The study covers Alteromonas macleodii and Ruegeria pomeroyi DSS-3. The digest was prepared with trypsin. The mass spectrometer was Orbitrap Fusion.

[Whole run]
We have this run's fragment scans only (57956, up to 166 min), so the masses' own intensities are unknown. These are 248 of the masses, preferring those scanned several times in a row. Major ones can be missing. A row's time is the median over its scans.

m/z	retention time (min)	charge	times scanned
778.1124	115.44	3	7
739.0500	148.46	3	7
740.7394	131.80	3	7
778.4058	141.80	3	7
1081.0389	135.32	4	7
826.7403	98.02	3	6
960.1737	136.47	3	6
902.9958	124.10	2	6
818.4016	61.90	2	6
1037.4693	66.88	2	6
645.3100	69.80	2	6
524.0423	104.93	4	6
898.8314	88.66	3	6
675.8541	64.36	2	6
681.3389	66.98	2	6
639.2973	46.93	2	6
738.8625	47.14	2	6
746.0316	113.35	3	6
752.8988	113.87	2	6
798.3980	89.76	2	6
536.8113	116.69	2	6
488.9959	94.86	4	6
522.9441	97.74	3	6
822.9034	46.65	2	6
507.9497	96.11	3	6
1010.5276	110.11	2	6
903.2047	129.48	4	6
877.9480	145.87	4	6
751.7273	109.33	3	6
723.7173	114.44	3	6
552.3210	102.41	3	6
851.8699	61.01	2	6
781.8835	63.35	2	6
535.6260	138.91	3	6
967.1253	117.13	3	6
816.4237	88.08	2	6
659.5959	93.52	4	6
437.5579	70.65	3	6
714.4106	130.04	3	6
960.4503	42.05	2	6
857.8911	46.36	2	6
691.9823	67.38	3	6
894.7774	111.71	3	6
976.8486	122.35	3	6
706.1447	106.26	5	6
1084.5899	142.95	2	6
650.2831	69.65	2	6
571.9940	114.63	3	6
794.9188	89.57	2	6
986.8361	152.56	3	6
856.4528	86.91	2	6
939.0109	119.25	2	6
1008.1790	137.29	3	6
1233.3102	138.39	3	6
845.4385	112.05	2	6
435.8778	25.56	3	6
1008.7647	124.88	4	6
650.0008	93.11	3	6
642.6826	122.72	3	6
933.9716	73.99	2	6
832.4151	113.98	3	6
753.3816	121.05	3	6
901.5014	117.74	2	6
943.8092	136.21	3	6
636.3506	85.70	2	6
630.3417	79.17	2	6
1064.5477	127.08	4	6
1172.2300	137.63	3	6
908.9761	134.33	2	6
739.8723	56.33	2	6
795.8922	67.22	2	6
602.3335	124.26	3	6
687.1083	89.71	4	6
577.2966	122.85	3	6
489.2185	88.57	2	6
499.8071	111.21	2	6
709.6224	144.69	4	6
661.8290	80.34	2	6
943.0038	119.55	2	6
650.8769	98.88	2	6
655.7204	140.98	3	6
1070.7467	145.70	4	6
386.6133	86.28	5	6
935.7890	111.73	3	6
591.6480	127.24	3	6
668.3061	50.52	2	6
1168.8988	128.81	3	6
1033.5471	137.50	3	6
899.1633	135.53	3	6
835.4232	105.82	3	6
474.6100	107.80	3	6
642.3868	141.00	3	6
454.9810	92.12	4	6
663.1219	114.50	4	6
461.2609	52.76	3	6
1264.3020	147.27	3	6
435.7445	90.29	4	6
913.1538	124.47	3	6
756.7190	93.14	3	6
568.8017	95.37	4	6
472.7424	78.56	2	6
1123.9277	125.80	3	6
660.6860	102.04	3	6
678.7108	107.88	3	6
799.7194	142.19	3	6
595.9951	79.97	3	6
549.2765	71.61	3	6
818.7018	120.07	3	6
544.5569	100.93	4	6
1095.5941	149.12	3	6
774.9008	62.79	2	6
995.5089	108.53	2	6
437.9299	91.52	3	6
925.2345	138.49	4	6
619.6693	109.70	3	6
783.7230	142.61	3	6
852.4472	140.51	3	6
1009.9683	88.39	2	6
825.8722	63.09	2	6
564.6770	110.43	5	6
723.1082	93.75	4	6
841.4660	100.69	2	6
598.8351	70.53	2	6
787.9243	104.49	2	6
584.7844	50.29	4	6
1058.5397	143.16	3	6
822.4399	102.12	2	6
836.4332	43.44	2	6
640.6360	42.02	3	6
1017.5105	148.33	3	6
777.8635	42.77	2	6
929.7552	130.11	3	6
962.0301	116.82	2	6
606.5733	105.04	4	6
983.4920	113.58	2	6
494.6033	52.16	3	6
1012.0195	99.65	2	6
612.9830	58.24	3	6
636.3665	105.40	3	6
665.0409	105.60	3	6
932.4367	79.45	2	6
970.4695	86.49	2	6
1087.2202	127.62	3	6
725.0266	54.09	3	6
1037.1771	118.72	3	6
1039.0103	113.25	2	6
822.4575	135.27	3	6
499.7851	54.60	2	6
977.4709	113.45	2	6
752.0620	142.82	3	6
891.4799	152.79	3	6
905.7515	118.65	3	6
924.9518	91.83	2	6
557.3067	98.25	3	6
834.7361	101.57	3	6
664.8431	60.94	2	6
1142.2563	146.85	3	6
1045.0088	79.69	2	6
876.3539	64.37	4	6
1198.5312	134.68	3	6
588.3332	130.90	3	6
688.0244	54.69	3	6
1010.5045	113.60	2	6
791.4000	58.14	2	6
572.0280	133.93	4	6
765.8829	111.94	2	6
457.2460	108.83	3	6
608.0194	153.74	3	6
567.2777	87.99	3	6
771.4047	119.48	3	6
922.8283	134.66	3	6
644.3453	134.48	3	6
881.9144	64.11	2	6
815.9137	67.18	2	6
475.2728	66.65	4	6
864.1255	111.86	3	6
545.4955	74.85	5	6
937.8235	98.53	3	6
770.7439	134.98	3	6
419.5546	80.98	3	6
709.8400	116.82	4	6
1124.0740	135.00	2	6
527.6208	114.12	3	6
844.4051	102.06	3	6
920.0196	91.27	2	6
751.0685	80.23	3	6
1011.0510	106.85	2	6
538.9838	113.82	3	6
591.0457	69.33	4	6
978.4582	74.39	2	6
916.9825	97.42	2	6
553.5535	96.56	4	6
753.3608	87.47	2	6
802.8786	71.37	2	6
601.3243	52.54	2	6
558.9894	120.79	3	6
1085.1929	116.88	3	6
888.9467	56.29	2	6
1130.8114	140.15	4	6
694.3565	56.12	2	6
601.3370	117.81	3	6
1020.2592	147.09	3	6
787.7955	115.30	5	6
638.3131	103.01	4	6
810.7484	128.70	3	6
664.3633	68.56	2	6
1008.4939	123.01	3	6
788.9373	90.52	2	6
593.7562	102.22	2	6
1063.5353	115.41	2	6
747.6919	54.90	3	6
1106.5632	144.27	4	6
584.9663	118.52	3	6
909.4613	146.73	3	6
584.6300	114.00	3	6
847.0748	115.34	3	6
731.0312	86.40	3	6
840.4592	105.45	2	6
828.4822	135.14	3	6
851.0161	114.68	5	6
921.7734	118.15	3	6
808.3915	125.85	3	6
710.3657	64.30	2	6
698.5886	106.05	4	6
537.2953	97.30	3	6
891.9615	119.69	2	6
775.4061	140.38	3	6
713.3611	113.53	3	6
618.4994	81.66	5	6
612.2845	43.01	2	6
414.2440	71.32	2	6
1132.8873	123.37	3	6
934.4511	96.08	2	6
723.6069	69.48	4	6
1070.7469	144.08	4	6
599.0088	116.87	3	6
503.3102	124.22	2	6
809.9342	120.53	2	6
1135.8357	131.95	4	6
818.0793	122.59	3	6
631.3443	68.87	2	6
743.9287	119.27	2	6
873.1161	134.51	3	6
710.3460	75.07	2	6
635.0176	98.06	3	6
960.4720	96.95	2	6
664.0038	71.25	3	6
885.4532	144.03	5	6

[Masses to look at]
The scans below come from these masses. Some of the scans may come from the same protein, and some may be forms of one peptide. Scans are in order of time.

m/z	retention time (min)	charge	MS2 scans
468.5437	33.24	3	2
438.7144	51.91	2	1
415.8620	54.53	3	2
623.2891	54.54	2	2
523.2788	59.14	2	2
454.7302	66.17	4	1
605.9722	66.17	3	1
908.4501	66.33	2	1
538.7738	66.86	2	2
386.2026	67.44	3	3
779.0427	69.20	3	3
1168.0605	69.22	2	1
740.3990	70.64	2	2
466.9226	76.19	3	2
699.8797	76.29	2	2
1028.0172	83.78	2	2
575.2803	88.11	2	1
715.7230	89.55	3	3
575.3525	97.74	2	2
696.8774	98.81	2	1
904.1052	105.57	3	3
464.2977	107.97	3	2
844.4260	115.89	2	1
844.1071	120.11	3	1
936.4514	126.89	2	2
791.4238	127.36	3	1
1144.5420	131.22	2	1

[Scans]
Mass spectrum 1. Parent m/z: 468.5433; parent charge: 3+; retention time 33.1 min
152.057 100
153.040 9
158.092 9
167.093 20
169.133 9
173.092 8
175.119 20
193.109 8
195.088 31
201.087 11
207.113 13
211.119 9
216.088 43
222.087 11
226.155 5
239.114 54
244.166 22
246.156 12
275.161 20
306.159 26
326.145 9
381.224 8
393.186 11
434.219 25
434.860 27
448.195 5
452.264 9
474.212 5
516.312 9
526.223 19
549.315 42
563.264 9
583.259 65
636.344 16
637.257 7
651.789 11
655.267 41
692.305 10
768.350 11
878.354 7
Proposed peptides:
* THMRADEEGMAR (99%)
Protein: Sulfatase family protein (SPO3593, Q5LMH0)
Matched peaks: y1 = 175.119, y2 = 246.156, y4 = 434.219, y5 = 563.264, y6 = 692.305, y10^2 = 583.259, y11^2 = 651.789, y11^3 = 434.860, b2 = 239.114, y1-17 = 158.092, a2 = 211.119, int(MRAD) = 474.212

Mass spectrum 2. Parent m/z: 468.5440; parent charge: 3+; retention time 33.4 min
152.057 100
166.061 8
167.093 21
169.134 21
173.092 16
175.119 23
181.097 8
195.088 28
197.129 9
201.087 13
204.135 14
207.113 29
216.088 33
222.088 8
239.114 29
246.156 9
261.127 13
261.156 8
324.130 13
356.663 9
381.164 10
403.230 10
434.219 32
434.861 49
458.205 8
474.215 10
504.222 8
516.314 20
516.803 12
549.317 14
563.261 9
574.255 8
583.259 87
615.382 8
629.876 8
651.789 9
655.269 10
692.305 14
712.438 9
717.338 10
Same precursor as scan 1 and at about the same time. Recurring here: that scan's y1, y2, y4, y5, y6, y10^2, y11^2 and y11^3.
Proposed peptides:
* THMRADEEGMAR (99%)
Protein: Sulfatase family protein (SPO3593, Q5LMH0)
Matched peaks: y1 = 175.119, y2 = 246.156, y4 = 434.219, y5 = 563.261, y6 = 692.305, y10^2 = 583.259, y11^2 = 651.789, y11^3 = 434.861, b2 = 239.114, b6^2 = 356.663, y10-18^2 = 574.255, int(MRAD) = 474.215

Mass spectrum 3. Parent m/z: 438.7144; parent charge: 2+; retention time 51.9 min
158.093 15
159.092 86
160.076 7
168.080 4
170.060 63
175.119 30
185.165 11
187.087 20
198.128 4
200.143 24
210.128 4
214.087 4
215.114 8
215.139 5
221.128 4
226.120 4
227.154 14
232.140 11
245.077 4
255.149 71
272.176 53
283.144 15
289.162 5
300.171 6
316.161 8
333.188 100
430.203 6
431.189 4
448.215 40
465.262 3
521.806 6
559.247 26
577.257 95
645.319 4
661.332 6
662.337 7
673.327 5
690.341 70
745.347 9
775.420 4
Proposed peptides:
* WLEDTGR (99%)
Protein: Sulfatase family protein (SPO3593, Q5LMH0)
Matched peaks: y1 = 175.119, y2 = 232.140, y3 = 333.188, y4 = 448.215, y5 = 577.257, y6 = 690.341, b2 = 300.171, y1-17 = 158.093, y2-17 = 215.114, y3-17 = 316.161, y4-17 = 431.189, y5-18 = 559.247, a2 = 272.176, p-17^2 = 430.203, int(ED) = 245.077, Imm-W = 159.092

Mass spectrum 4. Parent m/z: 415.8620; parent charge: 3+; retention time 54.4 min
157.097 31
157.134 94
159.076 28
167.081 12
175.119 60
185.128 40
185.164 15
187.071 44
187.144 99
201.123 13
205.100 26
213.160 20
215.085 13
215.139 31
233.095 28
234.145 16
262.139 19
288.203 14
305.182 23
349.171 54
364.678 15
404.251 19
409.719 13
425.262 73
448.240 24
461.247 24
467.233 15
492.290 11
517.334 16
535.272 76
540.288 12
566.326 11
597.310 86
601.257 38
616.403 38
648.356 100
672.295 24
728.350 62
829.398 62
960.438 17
Proposed peptides:
* VGEMTMGDHLR (99%)
Protein: Sulfatase family protein (SPO3593, Q5LMH0)
Matched peaks: y1 = 175.119, y2 = 288.203, y3 = 425.262, y4 = 540.288, y5 = 597.310, y6 = 728.350, y6^2 = 364.678, y7 = 829.398, y8 = 960.438, b2 = 157.097
Another precursor seems to contribute: TLVIVASK/2 at m/z 415.77, with b2 = 215.139, y2 = 234.145, y3 = 305.182, y4 = 404.251, y5 = 517.334, y6 = 616.403

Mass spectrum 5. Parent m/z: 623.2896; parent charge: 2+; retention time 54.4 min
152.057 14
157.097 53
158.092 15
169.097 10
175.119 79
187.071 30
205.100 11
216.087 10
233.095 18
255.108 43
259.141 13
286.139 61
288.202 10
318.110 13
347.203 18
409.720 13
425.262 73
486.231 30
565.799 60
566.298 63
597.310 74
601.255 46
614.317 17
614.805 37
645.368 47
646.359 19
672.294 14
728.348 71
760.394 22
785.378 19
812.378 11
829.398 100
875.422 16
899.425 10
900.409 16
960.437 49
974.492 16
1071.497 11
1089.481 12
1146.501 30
The same neutral mass as scan 4, in a different charge state and at about the same time. The peaks in common include scan 4's b2, y1, y2, y3, y5, y6, y7 and y8.
Proposed peptides:
* VGEMTMGDHLR (99%)
Protein: Sulfatase family protein (SPO3593, Q5LMH0)
Matched peaks: y1 = 175.119, y2 = 288.202, y3 = 425.262, y5 = 597.310, y6 = 728.348, y7 = 829.398, y8 = 960.437, y9 = 1089.481, y10 = 1146.501, b2 = 157.097, b3 = 286.139, y1-17 = 158.092, y7-17 = 812.378, int(GE) = 187.071, int(MT-28) = 205.100, int(MT) = 233.095, int(GEM) = 318.110
Another precursor seems to contribute: DRVDDALNATR/2 at m/z 623.31, with y3 = 347.203, b4 = 486.231, b5 = 601.255, y6 = 645.368, b6 = 672.294, y7 = 760.394, b7 = 785.378, y8 = 875.422, b8 = 899.425, y9 = 974.492

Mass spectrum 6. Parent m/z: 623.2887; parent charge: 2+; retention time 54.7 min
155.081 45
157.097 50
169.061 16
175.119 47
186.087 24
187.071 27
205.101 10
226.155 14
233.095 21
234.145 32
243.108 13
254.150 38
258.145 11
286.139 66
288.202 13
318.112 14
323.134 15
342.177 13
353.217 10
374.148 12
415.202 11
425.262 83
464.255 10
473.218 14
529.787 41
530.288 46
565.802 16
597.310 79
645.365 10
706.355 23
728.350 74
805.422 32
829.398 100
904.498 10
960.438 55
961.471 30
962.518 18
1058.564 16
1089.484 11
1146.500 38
The same neutral mass as scan 4, at another charge and at about the same time. The peaks in common include that scan's b2, y1, y2, y3, y5, y6, y7 and y8.
Proposed peptides:
* VGEMTMGDHLR (99%)
Protein: Sulfatase family protein (SPO3593, Q5LMH0)
Matched peaks: y1 = 175.119, y2 = 288.202, y3 = 425.262, y5 = 597.310, y6 = 728.350, y7 = 829.398, y7^2 = 415.202, y8 = 960.438, y9 = 1089.484, y10 = 1146.500, b2 = 157.097, b3 = 286.139, a3 = 258.145, int(GE-18) = 169.061, int(GE) = 187.071, int(MT-28) = 205.101, int(MT) = 233.095, int(GEM) = 318.112
Another precursor seems to contribute: ANPGVVNQMVSK/2 at m/z 622.33, with b2 = 186.087, y2 = 234.145, y4 = 464.255, y6 = 706.355, y7 = 805.422, y8 = 904.498, y10 = 1058.564

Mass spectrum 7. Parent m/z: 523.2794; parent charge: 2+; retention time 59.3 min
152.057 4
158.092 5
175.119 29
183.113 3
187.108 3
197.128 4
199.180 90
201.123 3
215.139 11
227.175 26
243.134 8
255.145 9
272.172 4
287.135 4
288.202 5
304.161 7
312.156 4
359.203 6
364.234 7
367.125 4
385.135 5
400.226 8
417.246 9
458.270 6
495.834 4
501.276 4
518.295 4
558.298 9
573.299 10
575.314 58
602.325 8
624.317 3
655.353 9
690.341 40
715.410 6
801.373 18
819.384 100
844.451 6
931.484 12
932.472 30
Proposed peptides:
* LLEDGTLER (99%)
Protein: Phospholipase, patatin-like family (SPO2064, Q5LRR1)
Matched peaks: y1 = 175.119, y2 = 304.161, y3 = 417.246, y4 = 518.295, y5 = 575.314, y6 = 690.341, y7 = 819.384, y8 = 932.472, b2 = 227.175, y1-17 = 158.092, y2-17 = 287.135, y7-18 = 801.373, a2 = 199.180, int(TL-18) = 197.128, int(TL) = 215.139, int(LE) = 243.134

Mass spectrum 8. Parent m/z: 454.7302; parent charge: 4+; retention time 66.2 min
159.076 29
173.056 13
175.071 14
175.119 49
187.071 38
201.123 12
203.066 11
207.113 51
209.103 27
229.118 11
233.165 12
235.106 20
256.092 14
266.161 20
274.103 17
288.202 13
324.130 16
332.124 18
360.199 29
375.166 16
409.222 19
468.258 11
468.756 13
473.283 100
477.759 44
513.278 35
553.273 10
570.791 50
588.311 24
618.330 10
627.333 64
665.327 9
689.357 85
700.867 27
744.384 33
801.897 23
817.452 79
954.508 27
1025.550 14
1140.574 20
Proposed peptides:
* AAADSFLDAHKTDLGQR (99%)
Protein: Phospholipase, patatin-like family (SPO2064, Q5LRR1)
Matched peaks: y1 = 175.119, y3 = 360.199, y4 = 473.283, y5 = 588.311, y6 = 689.357, y7 = 817.452, y8 = 954.508, y8^2 = 477.759, y9 = 1025.550, y9^2 = 513.278, y10 = 1140.574, y10^2 = 570.791, y11^2 = 627.333, y12^2 = 700.867, y13^2 = 744.384, y14^2 = 801.897, y8-18^2 = 468.756, y11-18^2 = 618.330, int(AD-28) = 159.076, int(DS-28) = 175.071, int(AD) = 187.071, int(LD-28) = 201.123, int(DS) = 203.066, int(SF-28) = 207.113, int(AH) = 209.103, int(LD) = 229.118, int(SF) = 235.106, int(ADS-18) = 256.092, int(HK) = 266.161, int(ADS) = 274.103, int(DAH) = 324.130

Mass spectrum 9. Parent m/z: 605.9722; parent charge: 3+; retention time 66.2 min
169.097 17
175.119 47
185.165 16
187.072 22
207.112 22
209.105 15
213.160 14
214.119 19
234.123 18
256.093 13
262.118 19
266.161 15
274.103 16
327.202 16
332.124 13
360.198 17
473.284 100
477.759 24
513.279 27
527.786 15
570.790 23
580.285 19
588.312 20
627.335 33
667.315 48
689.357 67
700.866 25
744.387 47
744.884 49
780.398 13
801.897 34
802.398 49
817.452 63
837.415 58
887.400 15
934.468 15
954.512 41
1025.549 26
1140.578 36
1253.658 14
The same neutral mass as scan 8, in a different charge state and at about the same time. Recurring here: scan 8's y9, y9^2, y10, y10^2, y11^2, y12^2, y13^2 and y14^2.
Proposed peptides:
* AAADSFLDAHKTDLGQR (99%)
Protein: Phospholipase, patatin-like family (SPO2064, Q5LRR1)
Matched peaks: y1 = 175.119, y3 = 360.198, y4 = 473.284, y5 = 588.312, y6 = 689.357, y7 = 817.452, y8 = 954.512, y8^2 = 477.759, y9 = 1025.549, y9^2 = 513.279, y10 = 1140.578, y10^2 = 570.790, y11 = 1253.658, y11^2 = 627.335, y12^2 = 700.866, y13^2 = 744.387, y14^2 = 801.897, y15^2 = 837.415, b3 = 214.119, int(AD) = 187.072, int(AH) = 209.105, int(ADS-18) = 256.093, int(HK) = 266.161, int(ADS) = 274.103, y13^2+i = 744.884, y14^2+i = 802.398

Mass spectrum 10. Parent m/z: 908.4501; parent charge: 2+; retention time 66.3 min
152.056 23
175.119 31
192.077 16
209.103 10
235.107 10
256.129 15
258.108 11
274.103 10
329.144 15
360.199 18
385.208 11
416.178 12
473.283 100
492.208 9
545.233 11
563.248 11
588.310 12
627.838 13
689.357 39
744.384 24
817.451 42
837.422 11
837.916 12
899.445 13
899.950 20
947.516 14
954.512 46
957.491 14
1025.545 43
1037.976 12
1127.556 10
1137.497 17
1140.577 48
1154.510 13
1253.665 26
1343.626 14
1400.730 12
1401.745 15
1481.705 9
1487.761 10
Same neutral mass as scan 8, at another charge and at about the same time. Shared peaks include scan 8's y4, y5, y6, y7, y8, y9, y10 and y13^2.
Proposed peptides:
* AAADSFLDAHKTDLGQR (99%)
Protein: Phospholipase, patatin-like family (SPO2064, Q5LRR1)
Matched peaks: y1 = 175.119, y3 = 360.199, y4 = 473.283, y5 = 588.310, y6 = 689.357, y7 = 817.451, y8 = 954.512, y9 = 1025.545, y10 = 1140.577, y11 = 1253.665, y12 = 1400.730, y13 = 1487.761, y13^2 = 744.384, y15^2 = 837.422, b4 = 329.144, b5 = 416.178, b6 = 563.248, b11 = 1127.556, b13 = 1343.626, b6-18 = 545.233, p-18^2 = 899.445, int(AH) = 209.103, int(SF) = 235.107, int(AAD) = 258.108, int(ADS) = 274.103, y15^2+i = 837.916, p-18^2+i = 899.950, y12+i = 1401.745

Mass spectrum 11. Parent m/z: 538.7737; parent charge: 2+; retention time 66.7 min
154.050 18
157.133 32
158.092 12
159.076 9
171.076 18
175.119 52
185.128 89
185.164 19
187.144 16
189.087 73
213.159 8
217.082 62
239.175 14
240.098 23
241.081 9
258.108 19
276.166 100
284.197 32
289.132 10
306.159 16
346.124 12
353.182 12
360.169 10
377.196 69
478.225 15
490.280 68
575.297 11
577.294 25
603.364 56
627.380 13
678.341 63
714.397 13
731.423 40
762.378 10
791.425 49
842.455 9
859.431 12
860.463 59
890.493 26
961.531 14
Proposed peptides:
* SEEQLIAMR (99%)
Protein: Sulfatase family protein (SPO3593, Q5LMH0)
Matched peaks: y1 = 175.119, y2 = 306.159, y3 = 377.196, y4 = 490.280, y5 = 603.364, y6 = 731.423, y7 = 860.463, b2 = 217.082, b3 = 346.124, y1-17 = 158.092, y2-17 = 289.132, y3-17 = 360.169, y6-17 = 714.397, y7-18 = 842.455, a2 = 189.087, int(IA-28) = 157.133, int(IA) = 185.128, int(EQ-18) = 240.098, int(EQ) = 258.108

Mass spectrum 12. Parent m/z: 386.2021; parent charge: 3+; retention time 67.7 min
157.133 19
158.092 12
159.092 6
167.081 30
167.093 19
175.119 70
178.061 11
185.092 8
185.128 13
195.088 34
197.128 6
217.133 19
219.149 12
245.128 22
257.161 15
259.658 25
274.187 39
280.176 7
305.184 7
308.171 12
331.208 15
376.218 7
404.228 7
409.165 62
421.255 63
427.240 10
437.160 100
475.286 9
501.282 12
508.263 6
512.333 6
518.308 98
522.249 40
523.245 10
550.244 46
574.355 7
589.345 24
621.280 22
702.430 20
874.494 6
Proposed peptides:
* EMGHIAPFVR (99%)
Protein: 2-hydroxychromene-2-carboxylate isomerase (SPO0385, Q5LXG7)
Matched peaks: y1 = 175.119, y2 = 274.187, y3 = 421.255, y4 = 518.308, y4^2 = 259.658, y5 = 589.345, y6 = 702.430, y1-17 = 158.092, y2-17 = 257.161, y3-17 = 404.228, y4-17 = 501.282, b4-18 = 437.160, b5-18 = 550.244, b6-18 = 621.280, int(IA-28) = 157.133, int(GH-28) = 167.093, int(IA) = 185.128, int(GH) = 195.088, int(PF-28) = 217.133, int(PF) = 245.128, int(GHI) = 308.171

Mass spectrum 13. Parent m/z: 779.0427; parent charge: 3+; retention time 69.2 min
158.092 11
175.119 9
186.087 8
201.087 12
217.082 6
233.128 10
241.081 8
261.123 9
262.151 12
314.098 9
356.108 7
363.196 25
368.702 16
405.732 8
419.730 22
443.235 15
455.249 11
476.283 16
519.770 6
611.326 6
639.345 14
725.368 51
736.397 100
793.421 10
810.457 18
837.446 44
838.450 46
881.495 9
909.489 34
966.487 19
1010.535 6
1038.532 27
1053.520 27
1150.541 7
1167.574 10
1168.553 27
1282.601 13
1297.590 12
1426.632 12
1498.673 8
Proposed peptides:
* NATRPANIAEEDSETPYLTSR (99%)
Protein: Sulfatase family protein (SPO3593, Q5LMH0)
Matched peaks: y1 = 175.119, y2 = 262.151, y3 = 363.196, y4 = 476.283, y5 = 639.345, y6 = 736.397, y6^2 = 368.702, y7 = 837.446, y8 = 966.487, y9 = 1053.520, y10 = 1168.553, y11 = 1297.590, y12 = 1426.632, b2 = 186.087, b4 = 443.235, b6 = 611.326, b7 = 725.368, b8 = 838.450, b8^2 = 419.730, b9 = 909.489, b9^2 = 455.249, b10 = 1038.532, b10^2 = 519.770, b11 = 1167.574, b12 = 1282.601, b14 = 1498.673, b11-17 = 1150.541, a2 = 158.092, a8 = 810.457, a9 = 881.495, a10 = 1010.535, int(AE) = 201.087, int(SE) = 217.082, int(PY-28) = 233.128, int(PY) = 261.123

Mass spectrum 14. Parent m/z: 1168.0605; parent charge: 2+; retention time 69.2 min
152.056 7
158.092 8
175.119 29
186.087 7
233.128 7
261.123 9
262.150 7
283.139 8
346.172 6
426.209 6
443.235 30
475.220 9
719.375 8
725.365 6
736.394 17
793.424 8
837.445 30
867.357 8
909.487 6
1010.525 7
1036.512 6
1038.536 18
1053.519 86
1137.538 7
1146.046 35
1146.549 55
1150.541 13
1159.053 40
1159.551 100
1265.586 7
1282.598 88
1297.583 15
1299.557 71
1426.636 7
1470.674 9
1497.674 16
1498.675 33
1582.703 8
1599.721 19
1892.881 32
The same neutral mass as scan 13, at another charge and at about the same time. Shared peaks include that scan's b14, y1, y2, y6, y7, y9, y11 and y12.
Proposed peptides:
* NATRPANIAEEDSETPYLTSR (99%)
Protein: Sulfatase family protein (SPO3593, Q5LMH0)
Matched peaks: y1 = 175.119, y2 = 262.150, y6 = 736.394, y7 = 837.445, y9 = 1053.519, y11 = 1297.583, y12 = 1426.636, y13 = 1497.674, y17 = 1892.881, b2 = 186.087, b4 = 443.235, b7 = 725.365, b9 = 909.487, b10 = 1038.536, b12 = 1282.598, b14 = 1498.675, b15 = 1599.721, y3-17 = 346.172, y6-17 = 719.375, b4-17 = 426.209, b11-17 = 1150.541, b15-17 = 1582.703, a2 = 158.092, a14 = 1470.674, p-18^2 = 1159.053, p-17^2 = 1159.551, int(PY-28) = 233.128, int(PY) = 261.123, int(PAN) = 283.139

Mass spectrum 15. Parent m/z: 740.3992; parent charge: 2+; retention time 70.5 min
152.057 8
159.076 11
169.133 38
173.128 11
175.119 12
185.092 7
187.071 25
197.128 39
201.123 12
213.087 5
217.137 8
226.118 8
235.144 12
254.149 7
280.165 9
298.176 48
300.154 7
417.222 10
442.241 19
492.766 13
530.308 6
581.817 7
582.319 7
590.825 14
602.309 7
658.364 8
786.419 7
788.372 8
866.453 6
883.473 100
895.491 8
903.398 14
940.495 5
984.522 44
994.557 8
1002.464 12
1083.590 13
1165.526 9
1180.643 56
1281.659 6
Proposed peptides:
* DALPVTPQQIQNR (99%)
Protein: Phospholipase, patatin-like family (SPO2064, Q5LRR1)
Matched peaks: y1 = 175.119, y3 = 417.222, y4 = 530.308, y5 = 658.364, y6 = 786.419, y7 = 883.473, y7^2 = 442.241, y8 = 984.522, y8^2 = 492.766, y9 = 1083.590, y10 = 1180.643, y10^2 = 590.825, b2 = 187.071, b3 = 300.154, y7-17 = 866.453, y10-18^2 = 581.817, a2 = 159.076, int(PV-28) = 169.133, int(VT-28) = 173.128, int(PV) = 197.128, int(VT) = 201.123, int(PQ) = 226.118, int(PVT-18) = 280.165, int(PVT) = 298.176, y10-18^2+i = 582.319

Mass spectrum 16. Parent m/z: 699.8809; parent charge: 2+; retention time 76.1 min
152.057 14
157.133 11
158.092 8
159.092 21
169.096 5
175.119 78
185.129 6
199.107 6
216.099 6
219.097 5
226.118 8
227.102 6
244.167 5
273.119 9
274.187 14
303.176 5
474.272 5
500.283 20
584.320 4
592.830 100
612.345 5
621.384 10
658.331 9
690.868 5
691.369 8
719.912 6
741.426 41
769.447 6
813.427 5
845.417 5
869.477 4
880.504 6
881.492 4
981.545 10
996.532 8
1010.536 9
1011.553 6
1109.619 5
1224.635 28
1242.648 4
Proposed peptides:
* VDWTRPAVAIDR (99%)
Protein: Methionyl-tRNA formyltransferase (fmt, Q5LNI8)
Matched peaks: y1 = 175.119, y4 = 474.272, y7 = 741.426, y10^2 = 592.830, b5 = 658.331, b9 = 996.532, b10 = 1109.619, b11 = 1224.635, y1-17 = 158.092, y2-17 = 273.119, y8-17 = 880.504, y9-17 = 981.545, y10-17^2 = 584.320, p-18^2 = 690.868, p-17^2 = 691.369, int(AI-28) = 157.133, int(PA) = 169.096, int(AI) = 185.129, Imm-W = 159.092

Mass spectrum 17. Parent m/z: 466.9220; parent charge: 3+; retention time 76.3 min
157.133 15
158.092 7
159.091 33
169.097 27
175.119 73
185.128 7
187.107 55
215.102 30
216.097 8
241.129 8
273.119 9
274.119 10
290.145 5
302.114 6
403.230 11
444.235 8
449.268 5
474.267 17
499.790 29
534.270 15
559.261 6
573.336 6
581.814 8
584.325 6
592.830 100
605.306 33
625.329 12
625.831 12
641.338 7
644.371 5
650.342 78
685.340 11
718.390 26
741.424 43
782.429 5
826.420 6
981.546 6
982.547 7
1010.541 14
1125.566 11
The same neutral mass as scan 16, in a different charge state and at about the same time. Recurring here: that scan's y1, y4, y7 and y10^2.
Proposed peptides:
* VDWTRPAVAIDR (99%)
Protein: Methionyl-tRNA formyltransferase (fmt, Q5LNI8)
Matched peaks: y1 = 175.119, y2 = 290.145, y3 = 403.230, y4 = 474.267, y5 = 573.336, y6 = 644.371, y7 = 741.424, y8^2 = 449.268, y9^2 = 499.790, y10^2 = 592.830, y11^2 = 650.342, b2 = 215.102, b7 = 826.420, y1-17 = 158.092, y2-17 = 273.119, y9-17 = 981.546, y11-18^2 = 641.338, a2 = 187.107, int(AI-28) = 157.133, int(PA) = 169.097, int(AI) = 185.128, int(DW-28) = 274.119, int(DW) = 302.114, int(WTR) = 444.235, int(DWTR) = 559.261, Imm-W = 159.091, y9-17+i = 982.547

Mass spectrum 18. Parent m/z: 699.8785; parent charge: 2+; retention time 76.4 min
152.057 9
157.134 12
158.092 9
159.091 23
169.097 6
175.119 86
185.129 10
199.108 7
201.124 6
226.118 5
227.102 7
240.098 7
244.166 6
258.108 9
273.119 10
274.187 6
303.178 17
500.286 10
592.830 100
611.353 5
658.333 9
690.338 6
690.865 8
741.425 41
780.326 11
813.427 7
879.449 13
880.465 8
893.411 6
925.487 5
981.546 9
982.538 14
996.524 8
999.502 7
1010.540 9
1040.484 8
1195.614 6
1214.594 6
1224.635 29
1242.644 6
The same neutral mass as scan 17, at another charge and at about the same time. Shared peaks include that scan's y1, y7 and y10^2.
Proposed peptides:
* VDWTRPAVAIDR (90%)
Protein: Methionyl-tRNA formyltransferase (fmt, Q5LNI8)
Matched peaks: y1 = 175.119, y7 = 741.425, y10^2 = 592.830, b5 = 658.333, b8 = 925.487, b9 = 996.524, b11 = 1224.635, y1-17 = 158.092, y2-17 = 273.119, y9-17 = 981.546, p-18^2 = 690.865, int(AI-28) = 157.134, int(PA) = 169.097, int(AI) = 185.129, Imm-W = 159.091

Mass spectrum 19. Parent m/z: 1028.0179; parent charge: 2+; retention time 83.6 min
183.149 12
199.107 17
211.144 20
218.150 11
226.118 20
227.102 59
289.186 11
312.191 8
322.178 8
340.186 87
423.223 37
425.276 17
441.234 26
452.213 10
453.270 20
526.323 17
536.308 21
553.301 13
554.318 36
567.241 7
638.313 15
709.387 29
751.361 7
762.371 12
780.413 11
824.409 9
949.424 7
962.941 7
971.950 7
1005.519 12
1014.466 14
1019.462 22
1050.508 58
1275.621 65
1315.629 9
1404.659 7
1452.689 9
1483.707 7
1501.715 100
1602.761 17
Proposed peptides:
* LPELTPEPQPEDGVTYAAK (99%)
Protein: Methionyl-tRNA formyltransferase (fmt, Q5LNI8)
Matched peaks: y2 = 218.150, y3 = 289.186, y5 = 553.301, y7 = 709.387, y8 = 824.409, y10 = 1050.508, y12 = 1275.621, y12^2 = 638.313, y13 = 1404.659, y14 = 1501.715, y14^2 = 751.361, y15 = 1602.761, b2 = 211.144, b3 = 340.186, b4 = 453.270, b5 = 554.318, b7 = 780.413, b9 = 1005.519, y14-18 = 1483.707, b3-18 = 322.178, b5-18 = 536.308, a2 = 183.149, a3 = 312.191, a4 = 425.276, a5 = 526.323, int(TP) = 199.107, int(PQ) = 226.118, int(PE) = 227.102, int(PELT) = 441.234, int(PEPQ) = 452.213, int(PQPED) = 567.241

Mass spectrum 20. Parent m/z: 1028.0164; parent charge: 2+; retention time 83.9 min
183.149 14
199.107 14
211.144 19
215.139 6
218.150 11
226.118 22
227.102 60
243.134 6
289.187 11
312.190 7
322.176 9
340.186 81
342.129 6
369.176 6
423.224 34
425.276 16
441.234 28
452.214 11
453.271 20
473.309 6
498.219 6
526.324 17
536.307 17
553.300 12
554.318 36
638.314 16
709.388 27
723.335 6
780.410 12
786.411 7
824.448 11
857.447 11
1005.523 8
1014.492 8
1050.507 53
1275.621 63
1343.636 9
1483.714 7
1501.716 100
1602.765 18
Same precursor as scan 19 and at about the same time. The peaks in common include scan 19's y3, y5, y7, y10, y12, y12^2, y14 and y15.
Proposed peptides:
* LPELTPEPQPEDGVTYAAK (99%)
Protein: Methionyl-tRNA formyltransferase (fmt, Q5LNI8)
Matched peaks: y2 = 218.150, y3 = 289.187, y5 = 553.300, y7 = 709.388, y10 = 1050.507, y12 = 1275.621, y12^2 = 638.314, y14 = 1501.716, y15 = 1602.765, b2 = 211.144, b3 = 340.186, b4 = 453.271, b5 = 554.318, b7 = 780.410, b9 = 1005.523, y14-18 = 1483.714, b3-18 = 322.176, b5-18 = 536.307, a2 = 183.149, a3 = 312.190, a4 = 425.276, a5 = 526.324, int(TP) = 199.107, int(LT) = 215.139, int(PQ) = 226.118, int(PE) = 227.102, int(EL) = 243.134, int(PED) = 342.129, int(PELT) = 441.234, int(PEPQ) = 452.214, int(PEDGV) = 498.219

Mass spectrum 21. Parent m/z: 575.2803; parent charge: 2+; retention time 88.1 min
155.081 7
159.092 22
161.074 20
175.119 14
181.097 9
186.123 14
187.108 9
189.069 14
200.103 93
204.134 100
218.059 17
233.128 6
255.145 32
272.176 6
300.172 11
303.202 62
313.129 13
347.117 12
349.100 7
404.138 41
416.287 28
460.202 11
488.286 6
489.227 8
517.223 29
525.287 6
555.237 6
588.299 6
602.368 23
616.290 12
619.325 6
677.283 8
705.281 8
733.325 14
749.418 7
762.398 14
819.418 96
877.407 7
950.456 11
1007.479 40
Proposed peptides:
* AAGMGC(+57.02)WLVGK (99%)
Protein: Sulfatase family protein (SPO3593, Q5LMH0)
Matched peaks: y2 = 204.134, y3 = 303.202, y4 = 416.287, y5 = 602.368, y6 = 762.398, y7 = 819.418, y8 = 950.456, y9 = 1007.479, b3 = 200.103, y2-18 = 186.123, y2-17 = 187.108, b4-18 = 313.129, int(GM-28) = 161.074, int(GM) = 189.069, int(GC(+57.02)) = 218.059, int(WL-28) = 272.176, int(WL) = 300.172, int(C(+57.02)W) = 347.117, int(MGC(+57.02)) = 349.100, int(GC(+57.02)W) = 404.138, int(C(+57.02)WL) = 460.202, int(GC(+57.02)WL) = 517.223, Imm-W = 159.092

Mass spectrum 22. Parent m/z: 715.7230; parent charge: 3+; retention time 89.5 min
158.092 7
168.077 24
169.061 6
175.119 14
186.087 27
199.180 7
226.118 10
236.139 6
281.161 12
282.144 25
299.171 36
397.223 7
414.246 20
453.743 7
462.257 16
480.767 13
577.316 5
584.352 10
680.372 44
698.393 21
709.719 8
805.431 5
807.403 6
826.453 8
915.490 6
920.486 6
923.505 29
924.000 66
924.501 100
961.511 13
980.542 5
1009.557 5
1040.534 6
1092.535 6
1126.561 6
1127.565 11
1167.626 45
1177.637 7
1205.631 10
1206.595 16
Proposed peptides:
* QGLPLTRPDPFPQNGLPAAR (90%)
Protein: 2-hydroxychromene-2-carboxylate isomerase (SPO0385, Q5LXG7)
Matched peaks: y1 = 175.119, y4 = 414.246, y6 = 584.352, y7 = 698.393, y8 = 826.453, y9 = 923.505, y9^2 = 462.257, y11 = 1167.626, y17^2 = 924.000, y18^2 = 980.542, b2 = 186.087, b3 = 299.171, y4-17 = 397.223, y9-17^2 = 453.743, y17-17^2 = 915.490, b2-18 = 168.077, b2-17 = 169.061, b3-18 = 281.161, b3-17 = 282.144, b9-17 = 961.511, b9-18^2 = 480.767, b11-17 = 1205.631, a2 = 158.092, p-18^3 = 709.719, int(PQ) = 226.118, int(PLTRPD) = 680.372, y17^2+i = 924.501

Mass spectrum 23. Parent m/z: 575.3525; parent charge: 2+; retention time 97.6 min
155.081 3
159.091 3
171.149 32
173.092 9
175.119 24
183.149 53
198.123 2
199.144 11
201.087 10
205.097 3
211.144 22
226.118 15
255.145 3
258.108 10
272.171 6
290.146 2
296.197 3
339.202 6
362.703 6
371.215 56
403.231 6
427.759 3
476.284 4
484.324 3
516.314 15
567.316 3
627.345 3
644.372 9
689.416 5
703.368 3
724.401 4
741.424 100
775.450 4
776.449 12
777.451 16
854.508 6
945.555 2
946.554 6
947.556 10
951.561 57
Proposed peptides:
* VVPLPQILDR (99%)
Protein: Phospholipase, patatin-like family (SPO2064, Q5LRR1)
Matched peaks: y1 = 175.119, y2 = 290.146, y3 = 403.231, y4 = 516.314, y5 = 644.372, y6 = 741.424, y6^2 = 371.215, y7 = 854.508, y7^2 = 427.759, y8 = 951.561, y8^2 = 476.284, b2 = 199.144, b3 = 296.197, y5-17 = 627.345, y6-17 = 724.401, y6-17^2 = 362.703, a2 = 171.149, int(PL-28) = 183.149, int(PQ-28) = 198.123, int(PL) = 211.144, int(PQ) = 226.118, int(LPQ) = 339.202, int(PQILD) = 567.316

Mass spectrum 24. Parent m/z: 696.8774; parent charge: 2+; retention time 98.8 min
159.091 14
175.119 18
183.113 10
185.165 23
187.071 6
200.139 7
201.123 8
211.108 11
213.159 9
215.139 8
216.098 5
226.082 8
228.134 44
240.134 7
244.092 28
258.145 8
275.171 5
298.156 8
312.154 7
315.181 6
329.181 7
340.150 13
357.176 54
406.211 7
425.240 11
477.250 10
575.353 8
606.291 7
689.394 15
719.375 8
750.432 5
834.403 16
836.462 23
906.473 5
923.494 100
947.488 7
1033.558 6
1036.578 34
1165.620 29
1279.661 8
Proposed peptides:
* INEISFNSSLLR (99%)
Protein: Phospholipase, patatin-like family (SPO2064, Q5LRR1)
Matched peaks: y1 = 175.119, y5 = 575.353, y6 = 689.394, y7 = 836.462, y8 = 923.494, y9 = 1036.578, y10 = 1165.620, y11 = 1279.661, b2 = 228.134, b3 = 357.176, y8-17 = 906.473, b2-17 = 211.108, b3-17 = 340.150, a2 = 200.139, a3 = 329.181, int(IS-18) = 183.113, int(IS) = 201.123, int(NE-28) = 216.098, int(NE-18) = 226.082, int(NE) = 244.092
Another precursor seems to contribute: LVWKPSTTTELDLEAMQK/3 at m/z 697.37, with b2 = 213.159, y2 = 275.171, y3 = 406.211, y4 = 477.250, y5 = 606.291, y6 = 719.375, y7 = 834.403, y8 = 947.488

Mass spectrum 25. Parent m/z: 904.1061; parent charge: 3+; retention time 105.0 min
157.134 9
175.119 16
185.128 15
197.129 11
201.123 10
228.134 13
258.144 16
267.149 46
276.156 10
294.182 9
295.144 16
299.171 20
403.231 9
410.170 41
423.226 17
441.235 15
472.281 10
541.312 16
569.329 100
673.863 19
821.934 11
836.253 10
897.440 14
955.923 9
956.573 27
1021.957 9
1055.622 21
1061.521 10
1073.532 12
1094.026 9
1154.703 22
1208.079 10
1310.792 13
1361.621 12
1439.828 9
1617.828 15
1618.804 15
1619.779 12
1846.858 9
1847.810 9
Proposed peptides: not identified

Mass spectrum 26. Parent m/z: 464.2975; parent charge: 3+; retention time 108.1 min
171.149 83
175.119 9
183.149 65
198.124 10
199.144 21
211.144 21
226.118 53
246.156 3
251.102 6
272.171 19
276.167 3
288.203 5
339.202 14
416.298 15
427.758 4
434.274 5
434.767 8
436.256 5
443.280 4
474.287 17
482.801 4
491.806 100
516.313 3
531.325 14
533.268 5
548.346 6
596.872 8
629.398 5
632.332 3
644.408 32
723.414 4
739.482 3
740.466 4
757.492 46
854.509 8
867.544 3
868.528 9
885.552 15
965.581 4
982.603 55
Relative to scan 23, the neutral mass is about 241.18 Da heavier. Recurring here: that scan's b2. Shifted by that mass: that scan's y1 to 416.298 (y3 here), y2 to 531.325 (y4 here), y3 to 644.408 (y5 here), y4 to 757.492 (y6 here), y5 to 885.552 (y7 here).
Proposed peptides:
* VVPLPQILDRLK (99%)
Protein: Phospholipase, patatin-like family (SPO2064, Q5LRR1)
Matched peaks: y3 = 416.298, y4 = 531.325, y5 = 644.408, y6 = 757.492, y7 = 885.552, y7^2 = 443.280, y8 = 982.603, y8^2 = 491.806, y9^2 = 548.346, y10^2 = 596.872, b2 = 199.144, y6-18 = 739.482, y6-17 = 740.466, y7-18 = 867.544, y7-17 = 868.528, y7-18^2 = 434.274, y7-17^2 = 434.767, y8-17 = 965.581, y8-18^2 = 482.801, a2 = 171.149, int(PL-28) = 183.149, int(PQ-28) = 198.124, int(PL) = 211.144, int(PQ) = 226.118, int(LPQ) = 339.202, int(PLPQ) = 436.256, int(PQILDR) = 723.414

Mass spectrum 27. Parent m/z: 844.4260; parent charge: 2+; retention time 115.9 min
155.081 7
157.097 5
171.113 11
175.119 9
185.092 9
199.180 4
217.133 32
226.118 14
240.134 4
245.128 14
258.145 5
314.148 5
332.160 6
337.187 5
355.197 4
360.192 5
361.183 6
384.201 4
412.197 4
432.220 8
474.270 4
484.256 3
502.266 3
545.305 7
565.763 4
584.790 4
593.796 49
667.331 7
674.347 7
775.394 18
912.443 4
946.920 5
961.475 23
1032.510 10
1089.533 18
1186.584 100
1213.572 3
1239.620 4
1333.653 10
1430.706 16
Proposed peptides:
* GLSPFPGAWTEIAGER (99%)
Protein: Methionyl-tRNA formyltransferase (fmt, Q5LNI8)
Matched peaks: y1 = 175.119, y3 = 361.183, y4 = 432.220, y5 = 545.305, y6 = 674.347, y7 = 775.394, y8 = 961.475, y9 = 1032.510, y10 = 1089.533, y11 = 1186.584, y11^2 = 593.796, y12 = 1333.653, y12^2 = 667.331, y13 = 1430.706, b2 = 171.113, b3 = 258.145, b4 = 355.197, b5 = 502.266, y11-18^2 = 584.790, b3-18 = 240.134, b4-18 = 337.187, b5-18 = 484.256, a5 = 474.270, int(PG) = 155.081, int(SP-28) = 157.097, int(SP) = 185.092, int(PF-28) = 217.133, int(PGA) = 226.118, int(PF) = 245.128, int(SPF-18) = 314.148, int(SPF) = 332.160, int(PGAW) = 412.197

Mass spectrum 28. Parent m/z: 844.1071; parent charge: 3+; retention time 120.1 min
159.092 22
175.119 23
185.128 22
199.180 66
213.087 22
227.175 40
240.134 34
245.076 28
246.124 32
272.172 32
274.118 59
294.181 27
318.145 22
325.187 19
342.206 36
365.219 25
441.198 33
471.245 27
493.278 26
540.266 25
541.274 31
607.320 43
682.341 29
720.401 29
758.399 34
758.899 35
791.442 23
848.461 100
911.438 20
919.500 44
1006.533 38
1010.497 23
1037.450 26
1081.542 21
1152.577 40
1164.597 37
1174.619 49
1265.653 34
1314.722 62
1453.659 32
Proposed peptides:
* LLDEPDVEVAAITGTSAGALNGAAFK (99%)
Protein: Phospholipase, patatin-like family (SPO2064, Q5LRR1)
Matched peaks: y2 = 294.181, y3 = 365.219, y5 = 493.278, y6 = 607.320, y7 = 720.401, y8 = 791.442, y9 = 848.461, y10 = 919.500, y11 = 1006.533, y13 = 1164.597, b2 = 227.175, b3 = 342.206, b4 = 471.245, b8 = 911.438, b9 = 1010.497, b10 = 1081.542, b11 = 1152.577, b12 = 1265.653, a2 = 199.180, int(AI) = 185.128, int(PD) = 213.087, int(DE) = 245.076, int(EPDV) = 441.198, int(PDVEV) = 540.266

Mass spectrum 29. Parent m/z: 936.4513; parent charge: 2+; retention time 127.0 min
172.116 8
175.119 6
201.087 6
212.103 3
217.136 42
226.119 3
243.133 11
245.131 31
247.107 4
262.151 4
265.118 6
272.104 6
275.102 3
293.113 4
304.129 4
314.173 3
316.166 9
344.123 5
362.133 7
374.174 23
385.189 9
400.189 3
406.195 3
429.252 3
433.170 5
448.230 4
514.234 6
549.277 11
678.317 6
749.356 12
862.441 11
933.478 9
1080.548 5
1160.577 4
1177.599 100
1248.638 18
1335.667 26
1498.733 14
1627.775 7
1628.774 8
Proposed peptides:
* MLEYSAPFALAETWSR (99%)
Protein: Phospholipase, patatin-like family (SPO2064, Q5LRR1)
Matched peaks: y1 = 175.119, y2 = 262.151, y3 = 448.230, y4 = 549.277, y5 = 678.317, y6 = 749.356, y7 = 862.441, y8 = 933.478, y9 = 1080.548, y10 = 1177.599, y11 = 1248.638, y12 = 1335.667, y13 = 1498.733, y14 = 1627.775, b2 = 245.131, b3 = 374.174, y10-17 = 1160.577, a2 = 217.136, int(AE) = 201.087, int(LE) = 243.133, int(EY-28) = 265.118, int(EY-18) = 275.102, int(EY) = 293.113, int(LAE) = 314.173, int(APF) = 316.166, int(LEY) = 406.195, int(PFAL) = 429.252, y14+i = 1628.774

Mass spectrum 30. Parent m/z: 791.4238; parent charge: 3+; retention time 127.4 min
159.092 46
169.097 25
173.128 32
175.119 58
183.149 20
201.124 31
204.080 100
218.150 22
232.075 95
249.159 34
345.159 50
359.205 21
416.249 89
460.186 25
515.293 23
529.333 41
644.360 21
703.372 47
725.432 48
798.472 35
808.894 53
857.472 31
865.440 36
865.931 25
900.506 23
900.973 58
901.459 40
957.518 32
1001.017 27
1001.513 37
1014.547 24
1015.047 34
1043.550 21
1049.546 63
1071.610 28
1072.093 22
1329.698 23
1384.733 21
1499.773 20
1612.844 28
Proposed peptides:
* C(+57.02)ALDLSGRPFLVWNVDLPTAK (90%)
Protein: Imidazoleglycerol-phosphate dehydratase (hisB, Q5LU92)
Matched peaks: y2 = 218.150, y4 = 416.249, y5 = 529.333, y6 = 644.360, y8 = 857.472, y9 = 1043.550, y18^2 = 1014.547, b2 = 232.075, b3 = 345.159, b4 = 460.186, b12 = 1329.698, y2-17 = 201.124, a2 = 204.080, Imm-W = 159.092, y18^2+i = 1015.047

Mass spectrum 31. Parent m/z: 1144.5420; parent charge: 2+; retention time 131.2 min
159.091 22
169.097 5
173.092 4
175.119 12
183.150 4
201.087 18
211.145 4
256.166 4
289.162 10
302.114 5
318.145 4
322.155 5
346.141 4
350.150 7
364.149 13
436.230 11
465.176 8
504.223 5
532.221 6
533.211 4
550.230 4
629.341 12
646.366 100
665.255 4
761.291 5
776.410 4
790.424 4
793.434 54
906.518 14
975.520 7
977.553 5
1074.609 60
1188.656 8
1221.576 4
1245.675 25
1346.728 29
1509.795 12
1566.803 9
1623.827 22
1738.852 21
Proposed peptides:
* EAYWDGGYTGNPALFPLFNR (99%)
Protein: Phospholipase, patatin-like family (SPO2064, Q5LRR1)
Matched peaks: y1 = 175.119, y2 = 289.162, y3 = 436.230, y5 = 646.366, y6 = 793.434, y7 = 906.518, y8 = 977.553, y9 = 1074.609, y10 = 1188.656, y11 = 1245.675, y12 = 1346.728, y13 = 1509.795, y14 = 1566.803, y15 = 1623.827, y16 = 1738.852, b2 = 201.087, b3 = 364.149, b4 = 550.230, b5 = 665.255, y5-17 = 629.341, y6-17 = 776.410, b3-18 = 346.141, b4-18 = 532.221, b7-18 = 761.291, a2 = 173.092, int(PA) = 169.097, int(PL-28) = 183.150, int(PL) = 211.145, int(WD) = 302.114, int(YW-28) = 322.155, int(YW) = 350.150, int(YWD) = 465.176, Imm-W = 159.091

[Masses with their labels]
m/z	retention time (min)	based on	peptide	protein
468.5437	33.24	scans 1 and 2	THMRADEEGMAR	Sulfatase family protein (Q5LMH0)
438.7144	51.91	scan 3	WLEDTGR	Sulfatase family protein (Q5LMH0)
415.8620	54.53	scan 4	VGEMTMGDHLR	Sulfatase family protein (Q5LMH0)
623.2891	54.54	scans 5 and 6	VGEMTMGDHLR	Sulfatase family protein (Q5LMH0)
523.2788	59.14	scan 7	LLEDGTLER	Phospholipase, patatin-like family (Q5LRR1)
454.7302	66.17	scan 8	AAADSFLDAHKTDLGQR	Phospholipase, patatin-like family (Q5LRR1)
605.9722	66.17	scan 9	AAADSFLDAHKTDLGQR	Phospholipase, patatin-like family (Q5LRR1)
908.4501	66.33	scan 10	AAADSFLDAHKTDLGQR	Phospholipase, patatin-like family (Q5LRR1)
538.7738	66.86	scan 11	SEEQLIAMR	Sulfatase family protein (Q5LMH0)
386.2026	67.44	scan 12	EMGHIAPFVR	2-hydroxychromene-2-carboxylate isomerase (Q5LXG7)
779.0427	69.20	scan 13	NATRPANIAEEDSETPYLTSR	Sulfatase family protein (Q5LMH0)
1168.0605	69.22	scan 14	NATRPANIAEEDSETPYLTSR	Sulfatase family protein (Q5LMH0)
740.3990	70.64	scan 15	DALPVTPQQIQNR	Phospholipase, patatin-like family (Q5LRR1)
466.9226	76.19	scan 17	VDWTRPAVAIDR	fmt
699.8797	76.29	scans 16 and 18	VDWTRPAVAIDR	fmt
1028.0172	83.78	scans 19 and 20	LPELTPEPQPEDGVTYAAK	fmt
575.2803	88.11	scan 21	AAGMGC(+57.02)WLVGK	Sulfatase family protein (Q5LMH0)
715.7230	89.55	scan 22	QGLPLTRPDPFPQNGLPAAR	2-hydroxychromene-2-carboxylate isomerase (Q5LXG7)
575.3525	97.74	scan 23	VVPLPQILDR	Phospholipase, patatin-like family (Q5LRR1)
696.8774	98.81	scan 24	INEISFNSSLLR	Phospholipase, patatin-like family (Q5LRR1)
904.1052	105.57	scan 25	not assigned	-
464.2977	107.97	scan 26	VVPLPQILDRLK	Phospholipase, patatin-like family (Q5LRR1)
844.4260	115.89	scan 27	GLSPFPGAWTEIAGER	fmt
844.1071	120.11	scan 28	LLDEPDVEVAAITGTSAGALNGAAFK	Phospholipase, patatin-like family (Q5LRR1)
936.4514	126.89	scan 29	MLEYSAPFALAETWSR	Phospholipase, patatin-like family (Q5LRR1)
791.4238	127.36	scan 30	C(+57.02)ALDLSGRPFLVWNVDLPTAK	hisB
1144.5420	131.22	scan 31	EAYWDGGYTGNPALFPLFNR	Phospholipase, patatin-like family (Q5LRR1)

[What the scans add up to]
- Scans 1, 2, 3, 4, 5, 6, 11, 13, 14 and 21: 6 peptides of Sulfatase family protein (SPO3593, Q5LMH0). These scans cover residues 76-109, 190-210, 309-315 and 504-512 of its 552 residues.
- Scans 7, 8, 9, 10, 15, 23, 24, 26, 28, 29 and 31: 9 peptides of Phospholipase, patatin-like family (SPO2064, Q5LRR1). These scans cover residues 27-52, 97-112, 196-215, 232-256, 267-275, 301-312 and 317-333 of its 343 residues.
- Scans 12 and 22: 2 peptides of 2-hydroxychromene-2-carboxylate isomerase (SPO0385, Q5LXG7). These scans cover residues 76-95 and 102-111 of its 197 residues.
- Scans 16, 17, 18, 19, 20 and 27: 3 peptides of Methionyl-tRNA formyltransferase (fmt, Q5LNI8). These scans cover residues 183-201, 209-220 and 224-239 of its 301 residues.